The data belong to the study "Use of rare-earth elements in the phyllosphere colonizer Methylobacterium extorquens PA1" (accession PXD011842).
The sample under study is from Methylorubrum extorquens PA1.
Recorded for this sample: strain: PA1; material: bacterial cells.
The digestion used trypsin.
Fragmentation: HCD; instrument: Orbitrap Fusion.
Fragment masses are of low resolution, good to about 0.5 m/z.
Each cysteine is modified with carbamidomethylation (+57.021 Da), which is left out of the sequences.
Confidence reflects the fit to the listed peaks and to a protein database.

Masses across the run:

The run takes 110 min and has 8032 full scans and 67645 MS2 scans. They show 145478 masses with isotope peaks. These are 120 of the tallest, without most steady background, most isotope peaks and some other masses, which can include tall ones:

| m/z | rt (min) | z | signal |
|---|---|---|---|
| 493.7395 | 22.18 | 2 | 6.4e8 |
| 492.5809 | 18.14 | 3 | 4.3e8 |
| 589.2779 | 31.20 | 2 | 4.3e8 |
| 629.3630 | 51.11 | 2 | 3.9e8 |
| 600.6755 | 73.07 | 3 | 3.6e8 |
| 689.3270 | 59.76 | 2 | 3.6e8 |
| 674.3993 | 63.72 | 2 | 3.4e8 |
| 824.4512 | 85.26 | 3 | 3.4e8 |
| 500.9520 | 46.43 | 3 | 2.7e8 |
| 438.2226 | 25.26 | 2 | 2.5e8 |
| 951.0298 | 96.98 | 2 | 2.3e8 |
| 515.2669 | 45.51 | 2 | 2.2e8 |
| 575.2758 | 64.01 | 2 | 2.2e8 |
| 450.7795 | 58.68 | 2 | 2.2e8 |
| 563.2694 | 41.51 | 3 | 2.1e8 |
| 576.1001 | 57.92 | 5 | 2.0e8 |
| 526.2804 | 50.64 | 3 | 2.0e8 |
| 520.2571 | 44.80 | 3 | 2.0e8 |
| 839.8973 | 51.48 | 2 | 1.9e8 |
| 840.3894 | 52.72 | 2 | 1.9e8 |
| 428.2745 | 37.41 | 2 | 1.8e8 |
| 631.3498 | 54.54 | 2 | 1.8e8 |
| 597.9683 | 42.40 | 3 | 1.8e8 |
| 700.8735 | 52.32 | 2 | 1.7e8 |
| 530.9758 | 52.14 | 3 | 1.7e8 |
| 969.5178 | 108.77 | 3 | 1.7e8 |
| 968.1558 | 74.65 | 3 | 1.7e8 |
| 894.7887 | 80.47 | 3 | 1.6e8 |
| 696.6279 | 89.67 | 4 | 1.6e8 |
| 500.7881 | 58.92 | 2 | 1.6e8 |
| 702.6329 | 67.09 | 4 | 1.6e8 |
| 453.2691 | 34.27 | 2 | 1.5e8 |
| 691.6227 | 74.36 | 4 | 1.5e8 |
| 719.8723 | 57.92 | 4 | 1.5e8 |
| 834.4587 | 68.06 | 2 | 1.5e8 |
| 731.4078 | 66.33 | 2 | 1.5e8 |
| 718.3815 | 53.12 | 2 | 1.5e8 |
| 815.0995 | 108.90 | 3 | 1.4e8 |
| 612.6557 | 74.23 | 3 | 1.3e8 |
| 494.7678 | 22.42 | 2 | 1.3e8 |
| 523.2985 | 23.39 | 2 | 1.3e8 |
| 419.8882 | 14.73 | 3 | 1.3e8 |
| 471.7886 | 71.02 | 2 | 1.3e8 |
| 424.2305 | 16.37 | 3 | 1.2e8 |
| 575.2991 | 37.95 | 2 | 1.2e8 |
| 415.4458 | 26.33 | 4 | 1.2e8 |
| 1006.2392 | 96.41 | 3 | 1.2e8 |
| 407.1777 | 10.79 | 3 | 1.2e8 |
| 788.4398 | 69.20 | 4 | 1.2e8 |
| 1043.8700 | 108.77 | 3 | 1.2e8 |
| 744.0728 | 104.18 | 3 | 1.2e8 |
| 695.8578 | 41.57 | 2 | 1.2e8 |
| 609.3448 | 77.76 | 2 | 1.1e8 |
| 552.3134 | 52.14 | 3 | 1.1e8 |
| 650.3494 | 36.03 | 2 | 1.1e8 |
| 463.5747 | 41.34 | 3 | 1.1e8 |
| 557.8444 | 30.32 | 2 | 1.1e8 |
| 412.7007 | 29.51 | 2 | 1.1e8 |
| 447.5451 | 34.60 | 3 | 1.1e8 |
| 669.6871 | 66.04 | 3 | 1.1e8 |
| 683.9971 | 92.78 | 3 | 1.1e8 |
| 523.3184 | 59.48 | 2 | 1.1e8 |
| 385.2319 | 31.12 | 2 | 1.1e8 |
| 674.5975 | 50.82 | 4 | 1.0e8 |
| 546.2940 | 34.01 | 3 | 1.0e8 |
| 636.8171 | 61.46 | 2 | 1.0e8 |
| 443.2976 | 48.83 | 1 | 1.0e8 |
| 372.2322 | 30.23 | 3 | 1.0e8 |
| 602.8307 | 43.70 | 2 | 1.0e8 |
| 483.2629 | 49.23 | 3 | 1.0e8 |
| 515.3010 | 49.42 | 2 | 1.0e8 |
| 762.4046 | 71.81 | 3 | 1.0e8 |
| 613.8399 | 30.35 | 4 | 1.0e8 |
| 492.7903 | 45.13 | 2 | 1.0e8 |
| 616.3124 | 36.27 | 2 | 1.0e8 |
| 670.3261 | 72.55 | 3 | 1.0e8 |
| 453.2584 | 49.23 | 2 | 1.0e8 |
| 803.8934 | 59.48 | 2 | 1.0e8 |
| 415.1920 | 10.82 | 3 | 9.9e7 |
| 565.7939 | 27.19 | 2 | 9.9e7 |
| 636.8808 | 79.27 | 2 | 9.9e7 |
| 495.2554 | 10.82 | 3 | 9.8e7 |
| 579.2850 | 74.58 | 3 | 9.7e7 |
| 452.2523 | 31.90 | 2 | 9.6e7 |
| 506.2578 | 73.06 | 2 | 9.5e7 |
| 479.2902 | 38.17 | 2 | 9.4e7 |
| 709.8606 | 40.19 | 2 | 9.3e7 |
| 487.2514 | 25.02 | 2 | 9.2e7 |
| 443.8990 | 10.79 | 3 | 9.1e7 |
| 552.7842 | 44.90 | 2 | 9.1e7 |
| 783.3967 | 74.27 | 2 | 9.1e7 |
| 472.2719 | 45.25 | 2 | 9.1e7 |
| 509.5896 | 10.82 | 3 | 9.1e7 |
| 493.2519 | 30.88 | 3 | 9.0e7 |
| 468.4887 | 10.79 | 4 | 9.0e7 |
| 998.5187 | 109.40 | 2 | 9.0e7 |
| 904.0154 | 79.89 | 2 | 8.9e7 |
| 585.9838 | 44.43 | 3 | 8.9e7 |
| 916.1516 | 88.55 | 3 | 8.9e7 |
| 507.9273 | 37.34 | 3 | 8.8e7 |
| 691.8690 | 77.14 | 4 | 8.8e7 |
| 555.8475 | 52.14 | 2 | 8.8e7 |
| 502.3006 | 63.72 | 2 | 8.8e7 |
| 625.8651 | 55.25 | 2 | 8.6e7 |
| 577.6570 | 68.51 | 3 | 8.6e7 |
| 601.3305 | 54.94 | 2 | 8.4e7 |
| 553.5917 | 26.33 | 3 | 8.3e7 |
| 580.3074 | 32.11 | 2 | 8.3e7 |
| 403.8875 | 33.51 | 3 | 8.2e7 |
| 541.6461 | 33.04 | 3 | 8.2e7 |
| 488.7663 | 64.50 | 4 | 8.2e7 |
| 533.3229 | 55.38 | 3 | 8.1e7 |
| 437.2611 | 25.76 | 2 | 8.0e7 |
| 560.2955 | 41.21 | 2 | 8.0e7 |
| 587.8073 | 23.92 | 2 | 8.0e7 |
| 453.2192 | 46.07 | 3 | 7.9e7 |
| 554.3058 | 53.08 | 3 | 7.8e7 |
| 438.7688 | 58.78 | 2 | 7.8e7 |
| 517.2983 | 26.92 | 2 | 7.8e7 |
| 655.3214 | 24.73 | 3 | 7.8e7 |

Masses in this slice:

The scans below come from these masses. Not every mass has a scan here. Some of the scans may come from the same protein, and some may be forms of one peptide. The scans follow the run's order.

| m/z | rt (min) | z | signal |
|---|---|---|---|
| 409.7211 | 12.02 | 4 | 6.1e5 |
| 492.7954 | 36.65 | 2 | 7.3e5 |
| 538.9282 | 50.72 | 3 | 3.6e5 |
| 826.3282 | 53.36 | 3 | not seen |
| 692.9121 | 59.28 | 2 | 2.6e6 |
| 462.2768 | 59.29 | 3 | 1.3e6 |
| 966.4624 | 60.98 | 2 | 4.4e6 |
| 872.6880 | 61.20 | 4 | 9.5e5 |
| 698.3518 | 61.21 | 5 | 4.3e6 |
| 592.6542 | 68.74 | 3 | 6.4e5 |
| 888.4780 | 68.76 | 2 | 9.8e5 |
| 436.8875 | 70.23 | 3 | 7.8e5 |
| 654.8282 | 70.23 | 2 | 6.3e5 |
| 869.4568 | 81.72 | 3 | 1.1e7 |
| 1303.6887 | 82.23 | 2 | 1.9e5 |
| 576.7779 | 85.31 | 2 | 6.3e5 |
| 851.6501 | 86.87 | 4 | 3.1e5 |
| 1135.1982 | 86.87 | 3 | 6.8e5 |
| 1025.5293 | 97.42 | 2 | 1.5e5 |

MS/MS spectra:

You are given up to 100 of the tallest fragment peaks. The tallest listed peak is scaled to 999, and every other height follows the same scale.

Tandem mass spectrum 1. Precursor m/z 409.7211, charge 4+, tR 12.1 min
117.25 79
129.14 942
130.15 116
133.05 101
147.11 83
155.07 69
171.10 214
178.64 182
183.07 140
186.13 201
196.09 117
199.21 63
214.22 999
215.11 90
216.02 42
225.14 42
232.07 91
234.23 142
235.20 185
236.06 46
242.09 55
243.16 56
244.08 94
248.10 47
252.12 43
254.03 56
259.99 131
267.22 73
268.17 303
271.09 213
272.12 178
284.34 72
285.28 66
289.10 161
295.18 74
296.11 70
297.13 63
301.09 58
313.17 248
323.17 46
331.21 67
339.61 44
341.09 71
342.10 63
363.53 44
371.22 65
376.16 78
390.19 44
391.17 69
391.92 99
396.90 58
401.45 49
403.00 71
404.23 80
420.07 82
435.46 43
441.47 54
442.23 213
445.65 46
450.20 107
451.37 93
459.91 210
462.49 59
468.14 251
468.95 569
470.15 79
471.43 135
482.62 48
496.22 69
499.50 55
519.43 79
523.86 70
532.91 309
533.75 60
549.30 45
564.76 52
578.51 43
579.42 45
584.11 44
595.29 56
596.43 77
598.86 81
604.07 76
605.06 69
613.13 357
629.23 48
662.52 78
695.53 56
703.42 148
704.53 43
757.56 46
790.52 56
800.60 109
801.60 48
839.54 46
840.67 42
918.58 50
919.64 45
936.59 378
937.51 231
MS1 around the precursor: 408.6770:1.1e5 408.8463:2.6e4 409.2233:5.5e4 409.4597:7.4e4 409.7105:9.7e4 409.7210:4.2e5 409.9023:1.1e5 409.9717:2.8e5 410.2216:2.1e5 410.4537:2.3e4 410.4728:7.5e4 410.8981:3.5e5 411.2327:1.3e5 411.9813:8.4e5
Fragment annotation: nothing assigned
Candidate: no confident match

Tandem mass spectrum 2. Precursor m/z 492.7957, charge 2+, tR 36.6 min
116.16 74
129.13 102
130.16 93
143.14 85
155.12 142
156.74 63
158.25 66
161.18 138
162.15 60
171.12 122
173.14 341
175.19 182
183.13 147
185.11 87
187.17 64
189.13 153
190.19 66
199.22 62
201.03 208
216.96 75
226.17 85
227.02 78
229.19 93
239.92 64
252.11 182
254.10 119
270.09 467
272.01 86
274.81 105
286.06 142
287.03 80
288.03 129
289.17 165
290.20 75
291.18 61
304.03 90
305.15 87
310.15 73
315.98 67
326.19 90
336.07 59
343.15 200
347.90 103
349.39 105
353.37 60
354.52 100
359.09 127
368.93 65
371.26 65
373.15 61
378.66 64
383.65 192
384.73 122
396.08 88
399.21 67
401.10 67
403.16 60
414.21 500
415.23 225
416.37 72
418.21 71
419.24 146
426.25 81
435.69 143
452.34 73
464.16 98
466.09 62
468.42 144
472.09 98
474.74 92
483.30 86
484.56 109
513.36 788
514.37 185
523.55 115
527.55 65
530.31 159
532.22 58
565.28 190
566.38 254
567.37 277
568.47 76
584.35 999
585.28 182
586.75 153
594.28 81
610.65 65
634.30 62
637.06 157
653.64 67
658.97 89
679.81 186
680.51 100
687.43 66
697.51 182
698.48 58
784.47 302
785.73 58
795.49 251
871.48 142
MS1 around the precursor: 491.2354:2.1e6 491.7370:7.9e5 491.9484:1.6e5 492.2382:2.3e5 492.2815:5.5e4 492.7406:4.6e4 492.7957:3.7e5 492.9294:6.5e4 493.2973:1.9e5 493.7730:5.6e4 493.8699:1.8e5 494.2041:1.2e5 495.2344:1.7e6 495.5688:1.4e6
Fragment annotation: {"a2": 173.14, "y1": 175.19, "b2-H2O": 183.13, "b2": 201.03, "b3-H2O": 270.09, "b3": 288.03, "y3-NH3": 326.19, "y3": 343.15, "y7++": 349.39, "a4": 373.15, "b4": 401.10, "y4": 414.21, "y5": 513.36, "y5 M+1": 514.37, "y6": 584.35, "y6 M+1": 585.28, "y7": 697.51, "y7 M+1": 698.48, "y8": 784.47, "y9": 871.48}
Candidate: LSSLAVAPAR - secure, 99%
From: GNAT family N-acetyltransferase (KEC54_11695, A0AAX3WPJ0, Methylorubrum extorquens)

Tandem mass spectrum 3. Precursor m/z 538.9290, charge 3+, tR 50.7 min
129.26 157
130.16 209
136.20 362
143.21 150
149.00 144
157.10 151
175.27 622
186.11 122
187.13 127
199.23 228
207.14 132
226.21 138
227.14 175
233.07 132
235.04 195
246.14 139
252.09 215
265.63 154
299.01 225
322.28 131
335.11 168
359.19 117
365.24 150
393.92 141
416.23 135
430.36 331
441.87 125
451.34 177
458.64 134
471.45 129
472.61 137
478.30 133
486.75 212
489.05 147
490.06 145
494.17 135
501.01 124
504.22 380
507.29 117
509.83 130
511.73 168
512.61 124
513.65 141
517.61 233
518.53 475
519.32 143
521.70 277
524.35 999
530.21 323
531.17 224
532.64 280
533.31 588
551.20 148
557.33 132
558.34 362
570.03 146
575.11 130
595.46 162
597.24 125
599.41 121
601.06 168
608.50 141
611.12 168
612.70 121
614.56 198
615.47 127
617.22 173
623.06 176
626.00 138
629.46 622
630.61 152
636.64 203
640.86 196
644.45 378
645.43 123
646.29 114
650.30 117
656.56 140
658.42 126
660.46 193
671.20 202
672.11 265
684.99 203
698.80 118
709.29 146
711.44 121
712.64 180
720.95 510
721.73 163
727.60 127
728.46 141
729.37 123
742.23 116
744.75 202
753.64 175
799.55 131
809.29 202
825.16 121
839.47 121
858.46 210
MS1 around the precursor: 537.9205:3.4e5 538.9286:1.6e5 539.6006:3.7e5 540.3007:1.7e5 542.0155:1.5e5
Fragment annotation: nothing assigned
Candidate: unassigned

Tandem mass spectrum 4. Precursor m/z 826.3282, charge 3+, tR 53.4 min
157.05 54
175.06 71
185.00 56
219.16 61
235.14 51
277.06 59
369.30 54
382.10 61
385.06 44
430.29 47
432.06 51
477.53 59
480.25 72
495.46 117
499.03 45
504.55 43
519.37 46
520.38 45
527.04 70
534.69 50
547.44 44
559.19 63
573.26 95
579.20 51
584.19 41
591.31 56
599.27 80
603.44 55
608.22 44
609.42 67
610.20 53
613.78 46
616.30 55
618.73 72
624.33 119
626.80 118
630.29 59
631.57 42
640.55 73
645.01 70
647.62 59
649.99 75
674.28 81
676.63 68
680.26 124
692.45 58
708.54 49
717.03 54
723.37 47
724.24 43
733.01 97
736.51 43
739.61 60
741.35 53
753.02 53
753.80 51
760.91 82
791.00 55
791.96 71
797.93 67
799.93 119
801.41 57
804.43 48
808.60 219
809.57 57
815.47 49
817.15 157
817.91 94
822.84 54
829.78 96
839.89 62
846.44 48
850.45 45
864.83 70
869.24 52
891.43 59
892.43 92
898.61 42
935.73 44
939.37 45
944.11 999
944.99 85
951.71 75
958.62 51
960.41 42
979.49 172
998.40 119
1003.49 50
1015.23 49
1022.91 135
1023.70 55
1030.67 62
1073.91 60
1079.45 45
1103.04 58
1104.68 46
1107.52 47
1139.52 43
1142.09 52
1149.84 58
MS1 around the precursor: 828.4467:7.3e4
Fragment annotation: {"y1": 175.06, "b7-H2O": 573.26, "b7": 591.31, "y6": 680.26, "b16-H2O++": 760.91, "y7": 808.60, "y7 M+1": 809.57, "y15++": 829.78, "y8": 939.37, "y17++": 944.11, "y18++": 979.49, "y19++": 1022.91, "y10": 1139.52}
Candidate: ASGGCSAPMGMSDEEAMKGMGEMR - secure, 99%
From: Quinoprotein dehydrogenase-associated SoxYZ-like carrier (KEC54_10080, A0AAX3WK80, Methylorubrum extorquens)

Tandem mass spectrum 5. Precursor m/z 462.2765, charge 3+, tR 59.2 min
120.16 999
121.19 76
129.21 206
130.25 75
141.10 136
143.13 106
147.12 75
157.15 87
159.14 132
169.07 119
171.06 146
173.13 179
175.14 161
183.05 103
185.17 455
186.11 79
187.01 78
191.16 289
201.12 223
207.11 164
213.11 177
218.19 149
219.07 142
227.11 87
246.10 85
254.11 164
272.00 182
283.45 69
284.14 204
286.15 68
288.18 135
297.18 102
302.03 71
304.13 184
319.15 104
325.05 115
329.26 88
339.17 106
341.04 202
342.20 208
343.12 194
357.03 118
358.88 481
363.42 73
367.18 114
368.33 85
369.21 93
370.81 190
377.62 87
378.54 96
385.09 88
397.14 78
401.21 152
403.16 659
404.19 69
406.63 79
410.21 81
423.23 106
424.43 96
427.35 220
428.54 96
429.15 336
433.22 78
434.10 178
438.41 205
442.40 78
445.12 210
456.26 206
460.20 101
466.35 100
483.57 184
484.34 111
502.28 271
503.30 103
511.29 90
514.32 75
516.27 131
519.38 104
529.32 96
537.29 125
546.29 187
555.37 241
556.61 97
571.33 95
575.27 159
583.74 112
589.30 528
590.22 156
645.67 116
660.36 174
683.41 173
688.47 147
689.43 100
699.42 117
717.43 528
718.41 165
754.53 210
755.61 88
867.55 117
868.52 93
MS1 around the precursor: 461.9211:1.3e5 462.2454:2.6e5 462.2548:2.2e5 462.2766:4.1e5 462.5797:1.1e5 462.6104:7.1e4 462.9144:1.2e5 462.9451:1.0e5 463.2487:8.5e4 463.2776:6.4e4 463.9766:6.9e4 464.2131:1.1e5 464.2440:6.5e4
Fragment annotation: {"y1": 147.12, "a2": 185.17, "y2-NH3": 201.12, "b2": 213.11, "y2": 218.19, "b3": 284.14, "y8++": 358.88, "b8++": 363.42, "y4": 403.16, "y4 M+1": 404.19, "y9-H2O++": 406.63, "b10-H2O++": 433.22, "y5": 502.28, "y5 M+1": 503.30, "b6-H2O": 537.29, "b6": 555.37, "y6-H2O": 571.33, "y6": 589.30, "y6 M+1": 590.22, "y7": 660.36, "y8": 717.43, "y8 M+1": 718.41}
Candidate: VLAVTALGASVGQAK - secure, 99%
From: Phosphoribosylamine--glycine ligase (purD, A0AAX3WDQ7, Methylorubrum extorquens)

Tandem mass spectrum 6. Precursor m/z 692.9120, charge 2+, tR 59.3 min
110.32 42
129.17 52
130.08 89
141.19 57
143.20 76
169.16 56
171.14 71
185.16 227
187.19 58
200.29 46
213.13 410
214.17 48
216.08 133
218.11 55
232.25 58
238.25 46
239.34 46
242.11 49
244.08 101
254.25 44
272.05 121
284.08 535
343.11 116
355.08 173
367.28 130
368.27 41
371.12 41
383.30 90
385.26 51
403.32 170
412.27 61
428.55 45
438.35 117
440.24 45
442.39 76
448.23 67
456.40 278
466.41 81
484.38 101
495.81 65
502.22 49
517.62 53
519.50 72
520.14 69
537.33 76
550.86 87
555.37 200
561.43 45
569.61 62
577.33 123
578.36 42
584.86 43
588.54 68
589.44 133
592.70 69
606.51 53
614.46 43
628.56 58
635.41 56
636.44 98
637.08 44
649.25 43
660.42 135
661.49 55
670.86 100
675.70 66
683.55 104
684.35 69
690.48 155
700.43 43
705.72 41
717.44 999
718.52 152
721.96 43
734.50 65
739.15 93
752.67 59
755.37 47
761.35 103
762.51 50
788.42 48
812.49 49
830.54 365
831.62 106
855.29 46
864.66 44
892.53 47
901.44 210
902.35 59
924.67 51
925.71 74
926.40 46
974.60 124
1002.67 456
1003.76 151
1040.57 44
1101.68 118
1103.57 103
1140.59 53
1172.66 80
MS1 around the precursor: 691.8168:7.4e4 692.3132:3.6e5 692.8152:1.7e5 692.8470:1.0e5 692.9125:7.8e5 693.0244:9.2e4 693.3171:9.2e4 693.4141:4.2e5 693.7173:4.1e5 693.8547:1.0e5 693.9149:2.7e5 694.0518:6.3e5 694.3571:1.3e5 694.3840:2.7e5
The same neutral mass as scan 5, in a different charge state and at about the same time. The peaks in common include scan 5's b2, b3, b6, y2, y4, y6, y7 and y8.
Fragment annotation: {"y1-H2O": 129.17, "y1-NH3": 130.08, "a2": 185.16, "b2": 213.13, "y2": 218.11, "b3": 284.08, "b4": 383.30, "y4-H2O": 385.26, "y4": 403.32, "a5": 456.40, "b5-H2O": 466.41, "b5": 484.38, "b6-H2O": 537.33, "b6": 555.37, "y6": 589.44, "y7": 660.42, "y7 M+1": 661.49, "y8-NH3": 700.43, "y8": 717.44, "y8 M+1": 718.52, "y9-H2O": 812.49, "y9": 830.54, "y9 M+1": 831.62, "y10": 901.44, "y10 M+1": 902.35, "y11": 1002.67, "y11 M+1": 1003.76, "y12": 1101.68, "y13": 1172.66}
Candidate: VLAVTALGASVGQAK - secure, 99%
From: Phosphoribosylamine--glycine ligase (purD, A0AAX3WDQ7, Methylorubrum extorquens)

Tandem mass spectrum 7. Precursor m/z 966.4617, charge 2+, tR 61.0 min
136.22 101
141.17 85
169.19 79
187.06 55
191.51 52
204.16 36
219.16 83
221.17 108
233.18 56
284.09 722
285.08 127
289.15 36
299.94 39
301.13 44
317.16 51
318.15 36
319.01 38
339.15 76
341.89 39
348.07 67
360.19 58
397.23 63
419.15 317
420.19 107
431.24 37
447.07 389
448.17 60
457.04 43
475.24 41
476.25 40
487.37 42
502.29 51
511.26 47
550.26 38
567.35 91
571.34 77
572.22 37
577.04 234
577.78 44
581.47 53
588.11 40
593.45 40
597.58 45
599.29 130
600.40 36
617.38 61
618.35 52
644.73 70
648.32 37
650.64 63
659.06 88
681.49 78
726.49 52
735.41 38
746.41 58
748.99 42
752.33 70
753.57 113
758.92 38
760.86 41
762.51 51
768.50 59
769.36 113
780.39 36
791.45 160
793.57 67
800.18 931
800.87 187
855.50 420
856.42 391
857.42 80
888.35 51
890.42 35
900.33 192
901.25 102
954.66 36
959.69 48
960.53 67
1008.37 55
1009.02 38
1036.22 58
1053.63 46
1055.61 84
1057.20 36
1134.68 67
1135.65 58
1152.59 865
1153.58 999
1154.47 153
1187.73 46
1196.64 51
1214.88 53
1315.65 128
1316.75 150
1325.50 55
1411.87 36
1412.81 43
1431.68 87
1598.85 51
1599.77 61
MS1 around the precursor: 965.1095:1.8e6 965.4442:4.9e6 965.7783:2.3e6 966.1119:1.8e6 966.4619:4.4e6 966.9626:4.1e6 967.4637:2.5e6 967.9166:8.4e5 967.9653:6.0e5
Fragment annotation: {"b2": 221.17, "b4": 431.24, "b5": 502.29, "y5-NH3": 550.26, "y5": 567.35, "y11++": 577.04, "b6-H2O": 599.29, "b6-H2O M+1": 600.40, "b6": 617.38, "y6": 681.49, "a7": 752.33, "b7-H2O": 762.51, "y7": 768.50, "b7": 780.39, "y15++": 800.18, "y8": 855.50, "y9": 954.66, "b9-H2O": 960.53, "y10": 1055.61, "y11-H2O": 1134.68, "y11": 1152.59, "y12": 1315.65}
Candidate: YGLPADYPTVSSNYSAAR - secure, 99%
From: Transcriptional regulator, Ros/MucR family (TK0001_0853, A0A1P8QNA9, Methylorubrum extorquens)

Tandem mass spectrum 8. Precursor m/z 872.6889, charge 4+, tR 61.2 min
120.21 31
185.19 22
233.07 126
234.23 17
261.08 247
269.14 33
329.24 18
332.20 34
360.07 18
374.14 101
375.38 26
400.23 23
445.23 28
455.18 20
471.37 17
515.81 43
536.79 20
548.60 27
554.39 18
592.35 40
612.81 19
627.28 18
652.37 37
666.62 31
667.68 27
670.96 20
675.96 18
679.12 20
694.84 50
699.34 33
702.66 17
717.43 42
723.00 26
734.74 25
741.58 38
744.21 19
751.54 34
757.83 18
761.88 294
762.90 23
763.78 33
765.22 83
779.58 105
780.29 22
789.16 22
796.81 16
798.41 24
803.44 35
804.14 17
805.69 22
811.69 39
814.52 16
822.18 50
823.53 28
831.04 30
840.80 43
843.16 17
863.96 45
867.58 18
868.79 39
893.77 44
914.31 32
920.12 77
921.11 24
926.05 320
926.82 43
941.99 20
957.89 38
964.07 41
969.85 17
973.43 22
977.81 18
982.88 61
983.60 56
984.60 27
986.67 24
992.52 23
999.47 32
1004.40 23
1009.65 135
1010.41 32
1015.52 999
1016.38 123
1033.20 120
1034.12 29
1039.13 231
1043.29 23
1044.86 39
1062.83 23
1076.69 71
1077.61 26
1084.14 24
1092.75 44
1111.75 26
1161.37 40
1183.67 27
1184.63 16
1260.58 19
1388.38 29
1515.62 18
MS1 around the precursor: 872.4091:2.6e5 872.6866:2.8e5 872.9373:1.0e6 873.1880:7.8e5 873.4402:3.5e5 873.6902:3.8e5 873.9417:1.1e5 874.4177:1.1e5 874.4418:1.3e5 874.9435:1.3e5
Fragment annotation: {"a2": 233.07, "b2": 261.08, "b3": 374.14, "b4": 445.23, "y5": 652.37, "y26+++": 926.05, "y18++": 999.47, "y29-NH3+++ or y29-H2O+++": 1009.65, "y29+++": 1015.52, "y30-NH3+++ or y30-H2O+++": 1033.20, "y30+++": 1039.13}
Candidate: LFIAPGNPGTAQHGENRPDLAVSDHAAVVAFCR - secure, 99%
From: a variant or close relative of Phosphoribosylamine--glycine ligase (purD, A0AAX3WDQ7, Methylorubrum extorquens)

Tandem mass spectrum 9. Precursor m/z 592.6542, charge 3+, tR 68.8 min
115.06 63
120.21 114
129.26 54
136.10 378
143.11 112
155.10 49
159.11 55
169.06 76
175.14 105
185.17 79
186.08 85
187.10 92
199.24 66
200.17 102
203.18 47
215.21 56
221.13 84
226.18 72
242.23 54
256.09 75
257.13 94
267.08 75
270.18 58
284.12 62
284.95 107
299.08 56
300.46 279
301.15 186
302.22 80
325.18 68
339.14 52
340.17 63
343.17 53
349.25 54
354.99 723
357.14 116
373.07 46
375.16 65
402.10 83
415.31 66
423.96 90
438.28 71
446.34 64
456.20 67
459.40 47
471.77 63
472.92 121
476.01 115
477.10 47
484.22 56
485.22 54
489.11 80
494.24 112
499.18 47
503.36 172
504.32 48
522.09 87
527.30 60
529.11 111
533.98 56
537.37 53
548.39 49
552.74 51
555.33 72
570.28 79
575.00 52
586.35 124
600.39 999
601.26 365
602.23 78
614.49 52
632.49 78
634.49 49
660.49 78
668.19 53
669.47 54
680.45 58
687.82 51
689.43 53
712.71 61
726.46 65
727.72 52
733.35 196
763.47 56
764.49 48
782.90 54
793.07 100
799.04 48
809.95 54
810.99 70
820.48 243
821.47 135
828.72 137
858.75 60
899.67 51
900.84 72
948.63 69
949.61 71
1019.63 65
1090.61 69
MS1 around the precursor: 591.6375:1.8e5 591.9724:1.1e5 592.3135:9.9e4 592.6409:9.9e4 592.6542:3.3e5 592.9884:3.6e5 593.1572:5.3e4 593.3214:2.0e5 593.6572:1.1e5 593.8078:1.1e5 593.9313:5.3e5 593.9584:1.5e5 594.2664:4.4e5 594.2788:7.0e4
Fragment annotation: {"Imm-Y": 136.10, "b2": 143.11, "y1": 175.14, "b5-H2O": 438.28, "y4": 446.34, "y5": 503.36, "y5 M+1": 504.32, "b6": 555.33, "y6": 600.39, "y6 M+1": 601.26, "y7": 763.47, "y8": 820.48, "y8 M+1": 821.47, "y10": 1019.63, "y11": 1090.61}
Candidate: AALTVVMAAQGYPGAVTR - secure, 99%
From: Phosphoribosylamine--glycine ligase (purD, A0AAX3WDQ7, Methylorubrum extorquens)

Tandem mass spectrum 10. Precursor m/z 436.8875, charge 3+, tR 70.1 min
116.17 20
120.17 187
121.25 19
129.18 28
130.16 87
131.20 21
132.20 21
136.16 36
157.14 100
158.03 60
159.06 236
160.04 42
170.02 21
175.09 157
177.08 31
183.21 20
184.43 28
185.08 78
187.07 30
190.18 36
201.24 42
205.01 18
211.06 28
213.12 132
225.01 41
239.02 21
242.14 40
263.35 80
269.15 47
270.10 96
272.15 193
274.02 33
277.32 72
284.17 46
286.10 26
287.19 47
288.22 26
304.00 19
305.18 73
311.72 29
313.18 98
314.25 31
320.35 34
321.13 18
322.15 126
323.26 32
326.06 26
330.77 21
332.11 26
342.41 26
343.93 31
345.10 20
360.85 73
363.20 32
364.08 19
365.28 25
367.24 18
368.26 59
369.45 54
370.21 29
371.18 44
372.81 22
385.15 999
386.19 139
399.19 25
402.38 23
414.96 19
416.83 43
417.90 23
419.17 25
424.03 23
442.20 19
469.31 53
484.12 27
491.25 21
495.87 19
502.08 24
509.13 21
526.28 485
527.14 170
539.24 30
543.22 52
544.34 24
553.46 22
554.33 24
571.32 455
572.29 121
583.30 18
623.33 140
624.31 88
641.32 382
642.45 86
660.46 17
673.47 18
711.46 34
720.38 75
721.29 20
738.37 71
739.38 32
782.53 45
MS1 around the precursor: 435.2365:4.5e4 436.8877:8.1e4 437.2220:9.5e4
Fragment annotation: {"Imm-F": 120.17, "y1-H2O": 157.14, "Imm-W": 159.06, "y1": 175.09, "a2": 242.14, "b2": 270.10, "y2": 322.15, "b3": 385.15, "b3 M+1": 386.19, "y3": 469.31, "y4": 526.28, "y4 M+1": 527.14, "b4": 571.32, "b4 M+1": 572.29, "y5": 641.32, "y5 M+1": 642.45, "y6": 738.37, "y6 M+1": 739.38}
Candidate: RIDWPDGFFR - secure, 99%
From: Phosphoribosylamine--glycine ligase (purD, A0AAX3WDQ7, Methylorubrum extorquens)

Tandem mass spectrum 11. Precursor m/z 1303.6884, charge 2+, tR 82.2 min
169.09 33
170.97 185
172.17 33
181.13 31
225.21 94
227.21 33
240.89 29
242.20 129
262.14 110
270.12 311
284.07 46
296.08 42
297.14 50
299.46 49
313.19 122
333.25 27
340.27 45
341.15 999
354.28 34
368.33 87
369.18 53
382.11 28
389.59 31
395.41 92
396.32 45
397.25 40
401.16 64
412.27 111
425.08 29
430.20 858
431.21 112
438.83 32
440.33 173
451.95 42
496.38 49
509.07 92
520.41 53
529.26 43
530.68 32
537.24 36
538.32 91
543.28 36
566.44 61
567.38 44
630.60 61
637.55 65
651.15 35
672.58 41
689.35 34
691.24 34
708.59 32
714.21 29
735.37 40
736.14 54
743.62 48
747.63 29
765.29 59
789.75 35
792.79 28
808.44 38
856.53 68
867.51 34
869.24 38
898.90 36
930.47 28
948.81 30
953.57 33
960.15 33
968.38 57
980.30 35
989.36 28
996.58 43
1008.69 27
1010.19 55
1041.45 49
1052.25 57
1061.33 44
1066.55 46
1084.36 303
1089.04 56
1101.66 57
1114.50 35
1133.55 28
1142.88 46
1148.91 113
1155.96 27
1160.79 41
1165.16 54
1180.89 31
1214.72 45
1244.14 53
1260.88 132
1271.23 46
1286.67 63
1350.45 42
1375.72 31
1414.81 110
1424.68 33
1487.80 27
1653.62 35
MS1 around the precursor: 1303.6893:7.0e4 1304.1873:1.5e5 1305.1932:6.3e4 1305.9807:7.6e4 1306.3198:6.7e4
Fragment annotation: {"b2": 170.97, "a3": 242.20, "y2": 262.14, "b3": 270.12, "a4": 313.19, "y3": 333.25, "b4": 341.15, "a5 or y4-H2O": 412.27, "y4": 430.20, "y4 M+1": 431.21, "b5": 440.33, "y5": 529.26, "b6": 537.24, "y22++": 1084.36, "y10": 1101.66, "y11": 1214.72, "b16-NH3": 1375.72, "y13": 1414.81, "b17-H2O": 1487.80}
Candidate: VAVAVPAGAAQGEATVIENDLTVPADK - secure, 99%
From: Uncharacterized protein (KEC54_03265, A0AAX3WIX1, Methylorubrum extorquens)

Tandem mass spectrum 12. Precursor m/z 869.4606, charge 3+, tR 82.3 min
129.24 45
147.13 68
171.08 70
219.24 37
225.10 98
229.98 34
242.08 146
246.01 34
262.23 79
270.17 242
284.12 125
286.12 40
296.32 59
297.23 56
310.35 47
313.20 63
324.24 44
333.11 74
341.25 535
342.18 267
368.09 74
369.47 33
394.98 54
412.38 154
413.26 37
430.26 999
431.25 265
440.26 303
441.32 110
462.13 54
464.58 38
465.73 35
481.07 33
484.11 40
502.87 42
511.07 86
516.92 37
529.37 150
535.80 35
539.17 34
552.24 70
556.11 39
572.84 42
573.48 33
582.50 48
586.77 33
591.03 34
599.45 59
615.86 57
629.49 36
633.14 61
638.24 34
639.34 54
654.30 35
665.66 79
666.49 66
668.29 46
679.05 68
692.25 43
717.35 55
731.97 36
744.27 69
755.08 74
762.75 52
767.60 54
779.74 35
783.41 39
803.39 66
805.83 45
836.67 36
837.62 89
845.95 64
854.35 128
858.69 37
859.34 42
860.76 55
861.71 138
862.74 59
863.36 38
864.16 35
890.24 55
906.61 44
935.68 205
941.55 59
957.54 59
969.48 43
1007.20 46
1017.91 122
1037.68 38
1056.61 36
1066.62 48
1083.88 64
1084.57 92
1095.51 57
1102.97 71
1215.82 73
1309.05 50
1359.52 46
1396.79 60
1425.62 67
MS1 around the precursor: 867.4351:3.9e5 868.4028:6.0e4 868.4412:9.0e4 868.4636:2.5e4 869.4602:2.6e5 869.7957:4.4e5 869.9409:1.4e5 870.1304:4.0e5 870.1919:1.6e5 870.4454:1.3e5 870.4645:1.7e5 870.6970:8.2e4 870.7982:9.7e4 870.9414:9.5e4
The same neutral mass as scan 11, at another charge and at about the same time. Recurring here: scan 11's b2, b3, b4, b5, y2, y3, y4 and y5.
Fragment annotation: {"y1": 147.13, "b2": 171.08, "a3": 242.08, "y2": 262.23, "b3": 270.17, "y3": 333.11, "b4": 341.25, "a5 or y4-H2O": 412.38, "y4": 430.26, "y4 M+1": 431.25, "b5": 440.26, "b5 M+1": 441.32, "y5": 529.37, "b11": 935.68}
Candidate: VAVAVPAGAAQGEATVIENDLTVPADK - probable, 90%
From: Uncharacterized protein (KEC54_03265, A0AAX3WIX1, Methylorubrum extorquens)

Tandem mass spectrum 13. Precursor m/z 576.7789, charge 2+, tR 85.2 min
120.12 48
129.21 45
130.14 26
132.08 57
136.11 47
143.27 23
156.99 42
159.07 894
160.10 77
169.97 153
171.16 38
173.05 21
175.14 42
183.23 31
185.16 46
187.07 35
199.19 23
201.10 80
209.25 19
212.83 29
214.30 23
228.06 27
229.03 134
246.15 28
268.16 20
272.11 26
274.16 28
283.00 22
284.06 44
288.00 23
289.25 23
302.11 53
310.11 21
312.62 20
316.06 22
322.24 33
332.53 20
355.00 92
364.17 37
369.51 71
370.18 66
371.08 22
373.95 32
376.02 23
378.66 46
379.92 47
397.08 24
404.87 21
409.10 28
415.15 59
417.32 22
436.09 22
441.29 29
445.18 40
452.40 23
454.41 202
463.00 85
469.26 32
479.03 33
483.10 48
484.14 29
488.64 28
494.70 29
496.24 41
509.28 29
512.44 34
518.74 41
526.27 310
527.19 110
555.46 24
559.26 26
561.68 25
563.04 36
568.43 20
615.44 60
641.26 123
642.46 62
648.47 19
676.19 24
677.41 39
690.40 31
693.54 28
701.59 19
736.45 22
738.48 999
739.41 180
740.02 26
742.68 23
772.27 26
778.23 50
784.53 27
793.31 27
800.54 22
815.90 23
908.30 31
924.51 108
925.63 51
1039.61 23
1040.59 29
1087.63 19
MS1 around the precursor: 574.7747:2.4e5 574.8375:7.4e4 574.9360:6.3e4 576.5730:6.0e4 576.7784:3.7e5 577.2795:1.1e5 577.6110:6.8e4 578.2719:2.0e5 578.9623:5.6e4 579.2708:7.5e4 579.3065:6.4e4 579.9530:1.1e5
Compared with scan 10, this peptide measures about 156.10 Da lighter. Shared peaks include that scan's y1, y2, y3, y4, y5 and y6. Moved by the same mass: scan 10's b3 to 229.03 (b2 here), b4 to 415.15 (b3 here).
Fragment annotation: {"Imm-F": 120.12, "Imm-W": 159.07, "y1": 175.14, "a2": 201.10, "b2": 229.03, "y2": 322.24, "b3-H2O": 397.08, "b3": 415.15, "y7++": 463.00, "y3": 469.26, "y4": 526.27, "y4 M+1": 527.19, "y5": 641.26, "y5 M+1": 642.46, "y6": 738.48, "y6 M+1": 739.41, "y7": 924.51, "y7 M+1": 925.63}
Candidate: IDWPDGFFR - secure, 99%
From: Phosphoribosylamine--glycine ligase (purD, A0AAX3WDQ7, Methylorubrum extorquens)

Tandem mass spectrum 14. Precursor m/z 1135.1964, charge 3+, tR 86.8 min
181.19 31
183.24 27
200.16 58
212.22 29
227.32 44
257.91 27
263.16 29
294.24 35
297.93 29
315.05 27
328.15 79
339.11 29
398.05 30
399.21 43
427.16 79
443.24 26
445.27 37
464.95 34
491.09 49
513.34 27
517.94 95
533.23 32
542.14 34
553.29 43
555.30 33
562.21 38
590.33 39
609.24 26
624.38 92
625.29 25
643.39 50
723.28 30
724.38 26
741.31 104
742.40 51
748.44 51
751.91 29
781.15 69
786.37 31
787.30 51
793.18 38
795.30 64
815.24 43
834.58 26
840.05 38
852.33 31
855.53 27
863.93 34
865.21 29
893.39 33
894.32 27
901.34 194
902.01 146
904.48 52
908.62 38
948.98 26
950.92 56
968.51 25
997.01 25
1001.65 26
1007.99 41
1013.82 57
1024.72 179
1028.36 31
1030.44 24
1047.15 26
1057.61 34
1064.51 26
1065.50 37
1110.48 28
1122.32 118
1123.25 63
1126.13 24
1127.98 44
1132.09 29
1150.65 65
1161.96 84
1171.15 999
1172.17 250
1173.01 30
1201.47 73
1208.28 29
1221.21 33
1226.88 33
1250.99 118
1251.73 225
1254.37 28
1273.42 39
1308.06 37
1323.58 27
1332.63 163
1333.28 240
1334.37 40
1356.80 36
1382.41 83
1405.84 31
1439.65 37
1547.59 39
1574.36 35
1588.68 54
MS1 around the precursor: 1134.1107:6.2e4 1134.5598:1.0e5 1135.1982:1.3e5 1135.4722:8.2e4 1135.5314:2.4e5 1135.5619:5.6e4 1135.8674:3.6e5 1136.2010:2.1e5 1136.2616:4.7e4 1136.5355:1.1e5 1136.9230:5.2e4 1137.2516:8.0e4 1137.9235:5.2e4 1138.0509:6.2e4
Fragment annotation: {"b2": 200.16, "b3": 315.05, "y3": 445.27, "y10++": 517.94, "b6-H2O": 624.38, "b7-H2O": 723.28, "b7": 741.31, "y19++": 901.34, "b8": 904.48, "y23++": 1122.32, "y24-H2O++ or y24-NH3++": 1161.96, "y25++": 1250.99, "y13": 1332.63, "y17": 1588.68}
Candidate: AQDPDDVYCPPVFVPDGGAAVQAFAGAAGDNRR - probable, 90%
From: Uncharacterized protein (KEC54_03265, A0AAX3WIX1, Methylorubrum extorquens)

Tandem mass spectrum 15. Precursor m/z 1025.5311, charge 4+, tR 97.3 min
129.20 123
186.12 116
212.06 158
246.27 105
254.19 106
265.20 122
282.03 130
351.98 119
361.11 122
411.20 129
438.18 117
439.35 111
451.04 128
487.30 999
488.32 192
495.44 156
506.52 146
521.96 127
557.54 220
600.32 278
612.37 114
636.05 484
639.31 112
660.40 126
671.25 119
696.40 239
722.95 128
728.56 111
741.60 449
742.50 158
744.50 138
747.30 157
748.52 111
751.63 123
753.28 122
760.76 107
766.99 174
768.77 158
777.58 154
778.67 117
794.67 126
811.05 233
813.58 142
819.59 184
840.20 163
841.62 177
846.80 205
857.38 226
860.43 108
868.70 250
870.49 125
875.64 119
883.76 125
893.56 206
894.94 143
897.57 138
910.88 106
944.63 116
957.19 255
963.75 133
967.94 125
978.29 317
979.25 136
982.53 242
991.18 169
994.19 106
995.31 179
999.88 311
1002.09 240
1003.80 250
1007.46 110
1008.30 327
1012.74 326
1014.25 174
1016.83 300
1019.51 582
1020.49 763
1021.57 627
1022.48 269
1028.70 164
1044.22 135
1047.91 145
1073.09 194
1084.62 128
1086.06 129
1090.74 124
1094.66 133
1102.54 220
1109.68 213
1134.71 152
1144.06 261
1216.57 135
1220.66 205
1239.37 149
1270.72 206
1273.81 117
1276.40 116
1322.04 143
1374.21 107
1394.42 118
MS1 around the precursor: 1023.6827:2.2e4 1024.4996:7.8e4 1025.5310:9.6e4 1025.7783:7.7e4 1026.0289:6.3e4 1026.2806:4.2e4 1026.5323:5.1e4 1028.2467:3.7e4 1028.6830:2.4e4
Fragment annotation: nothing assigned
Candidate: none found

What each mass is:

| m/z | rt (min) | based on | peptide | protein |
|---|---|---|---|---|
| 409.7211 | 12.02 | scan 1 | unknown | - |
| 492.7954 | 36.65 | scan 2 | LSSLAVAPAR | GNAT family N-acetyltransferase (A0AAX3WPJ0) |
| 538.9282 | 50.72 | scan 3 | unknown | - |
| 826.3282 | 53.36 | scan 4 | ASGGCSAPMGMSDEEAMKGMGEMR | Quinoprotein dehydrogenase-associated SoxYZ-like carrier (A0AAX3WK80) |
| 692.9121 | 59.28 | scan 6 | VLAVTALGASVGQAK | purD |
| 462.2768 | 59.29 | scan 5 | VLAVTALGASVGQAK | purD |
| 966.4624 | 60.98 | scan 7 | YGLPADYPTVSSNYSAAR | Transcriptional regulator, Ros/MucR family (A0A1P8QNA9) |
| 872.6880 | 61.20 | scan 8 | LFIAPGNPGTAQHGENRPDLAVSDHAAVVAFCR | a variant or close relative of purD |
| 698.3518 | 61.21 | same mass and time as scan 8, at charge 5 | LFIAPGNPGTAQHGENRPDLAVSDHAAVVAFCR | a variant or close relative of purD |
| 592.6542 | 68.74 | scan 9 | AALTVVMAAQGYPGAVTR | purD |
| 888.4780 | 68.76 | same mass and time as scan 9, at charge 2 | AALTVVMAAQGYPGAVTR | purD |
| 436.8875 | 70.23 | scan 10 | RIDWPDGFFR | purD |
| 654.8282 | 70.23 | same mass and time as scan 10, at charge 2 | RIDWPDGFFR | purD |
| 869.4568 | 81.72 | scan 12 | VAVAVPAGAAQGEATVIENDLTVPADK | Uncharacterized protein (A0AAX3WIX1) |
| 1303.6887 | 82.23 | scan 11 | VAVAVPAGAAQGEATVIENDLTVPADK | Uncharacterized protein (A0AAX3WIX1) |
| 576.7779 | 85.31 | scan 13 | IDWPDGFFR | purD |
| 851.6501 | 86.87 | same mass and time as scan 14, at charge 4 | AQDPDDVYCPPVFVPDGGAAVQAFAGAAGDNRR | Uncharacterized protein (A0AAX3WIX1) |
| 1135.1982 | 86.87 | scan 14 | AQDPDDVYCPPVFVPDGGAAVQAFAGAAGDNRR | Uncharacterized protein (A0AAX3WIX1) |
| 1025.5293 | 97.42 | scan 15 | unknown | - |

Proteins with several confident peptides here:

- Scans 5, 6, 8, 9, 10 and 13: 5 peptides of Phosphoribosylamine--glycine ligase (purD, A0AAX3WDQ7, Methylorubrum extorquens) or of its close relatives.
- Scans 11, 12 and 14: 2 peptides of Uncharacterized protein (KEC54_03265, A0AAX3WIX1, Methylorubrum extorquens). These scans cover residues 46-78 and 143-169 of its 210 residues.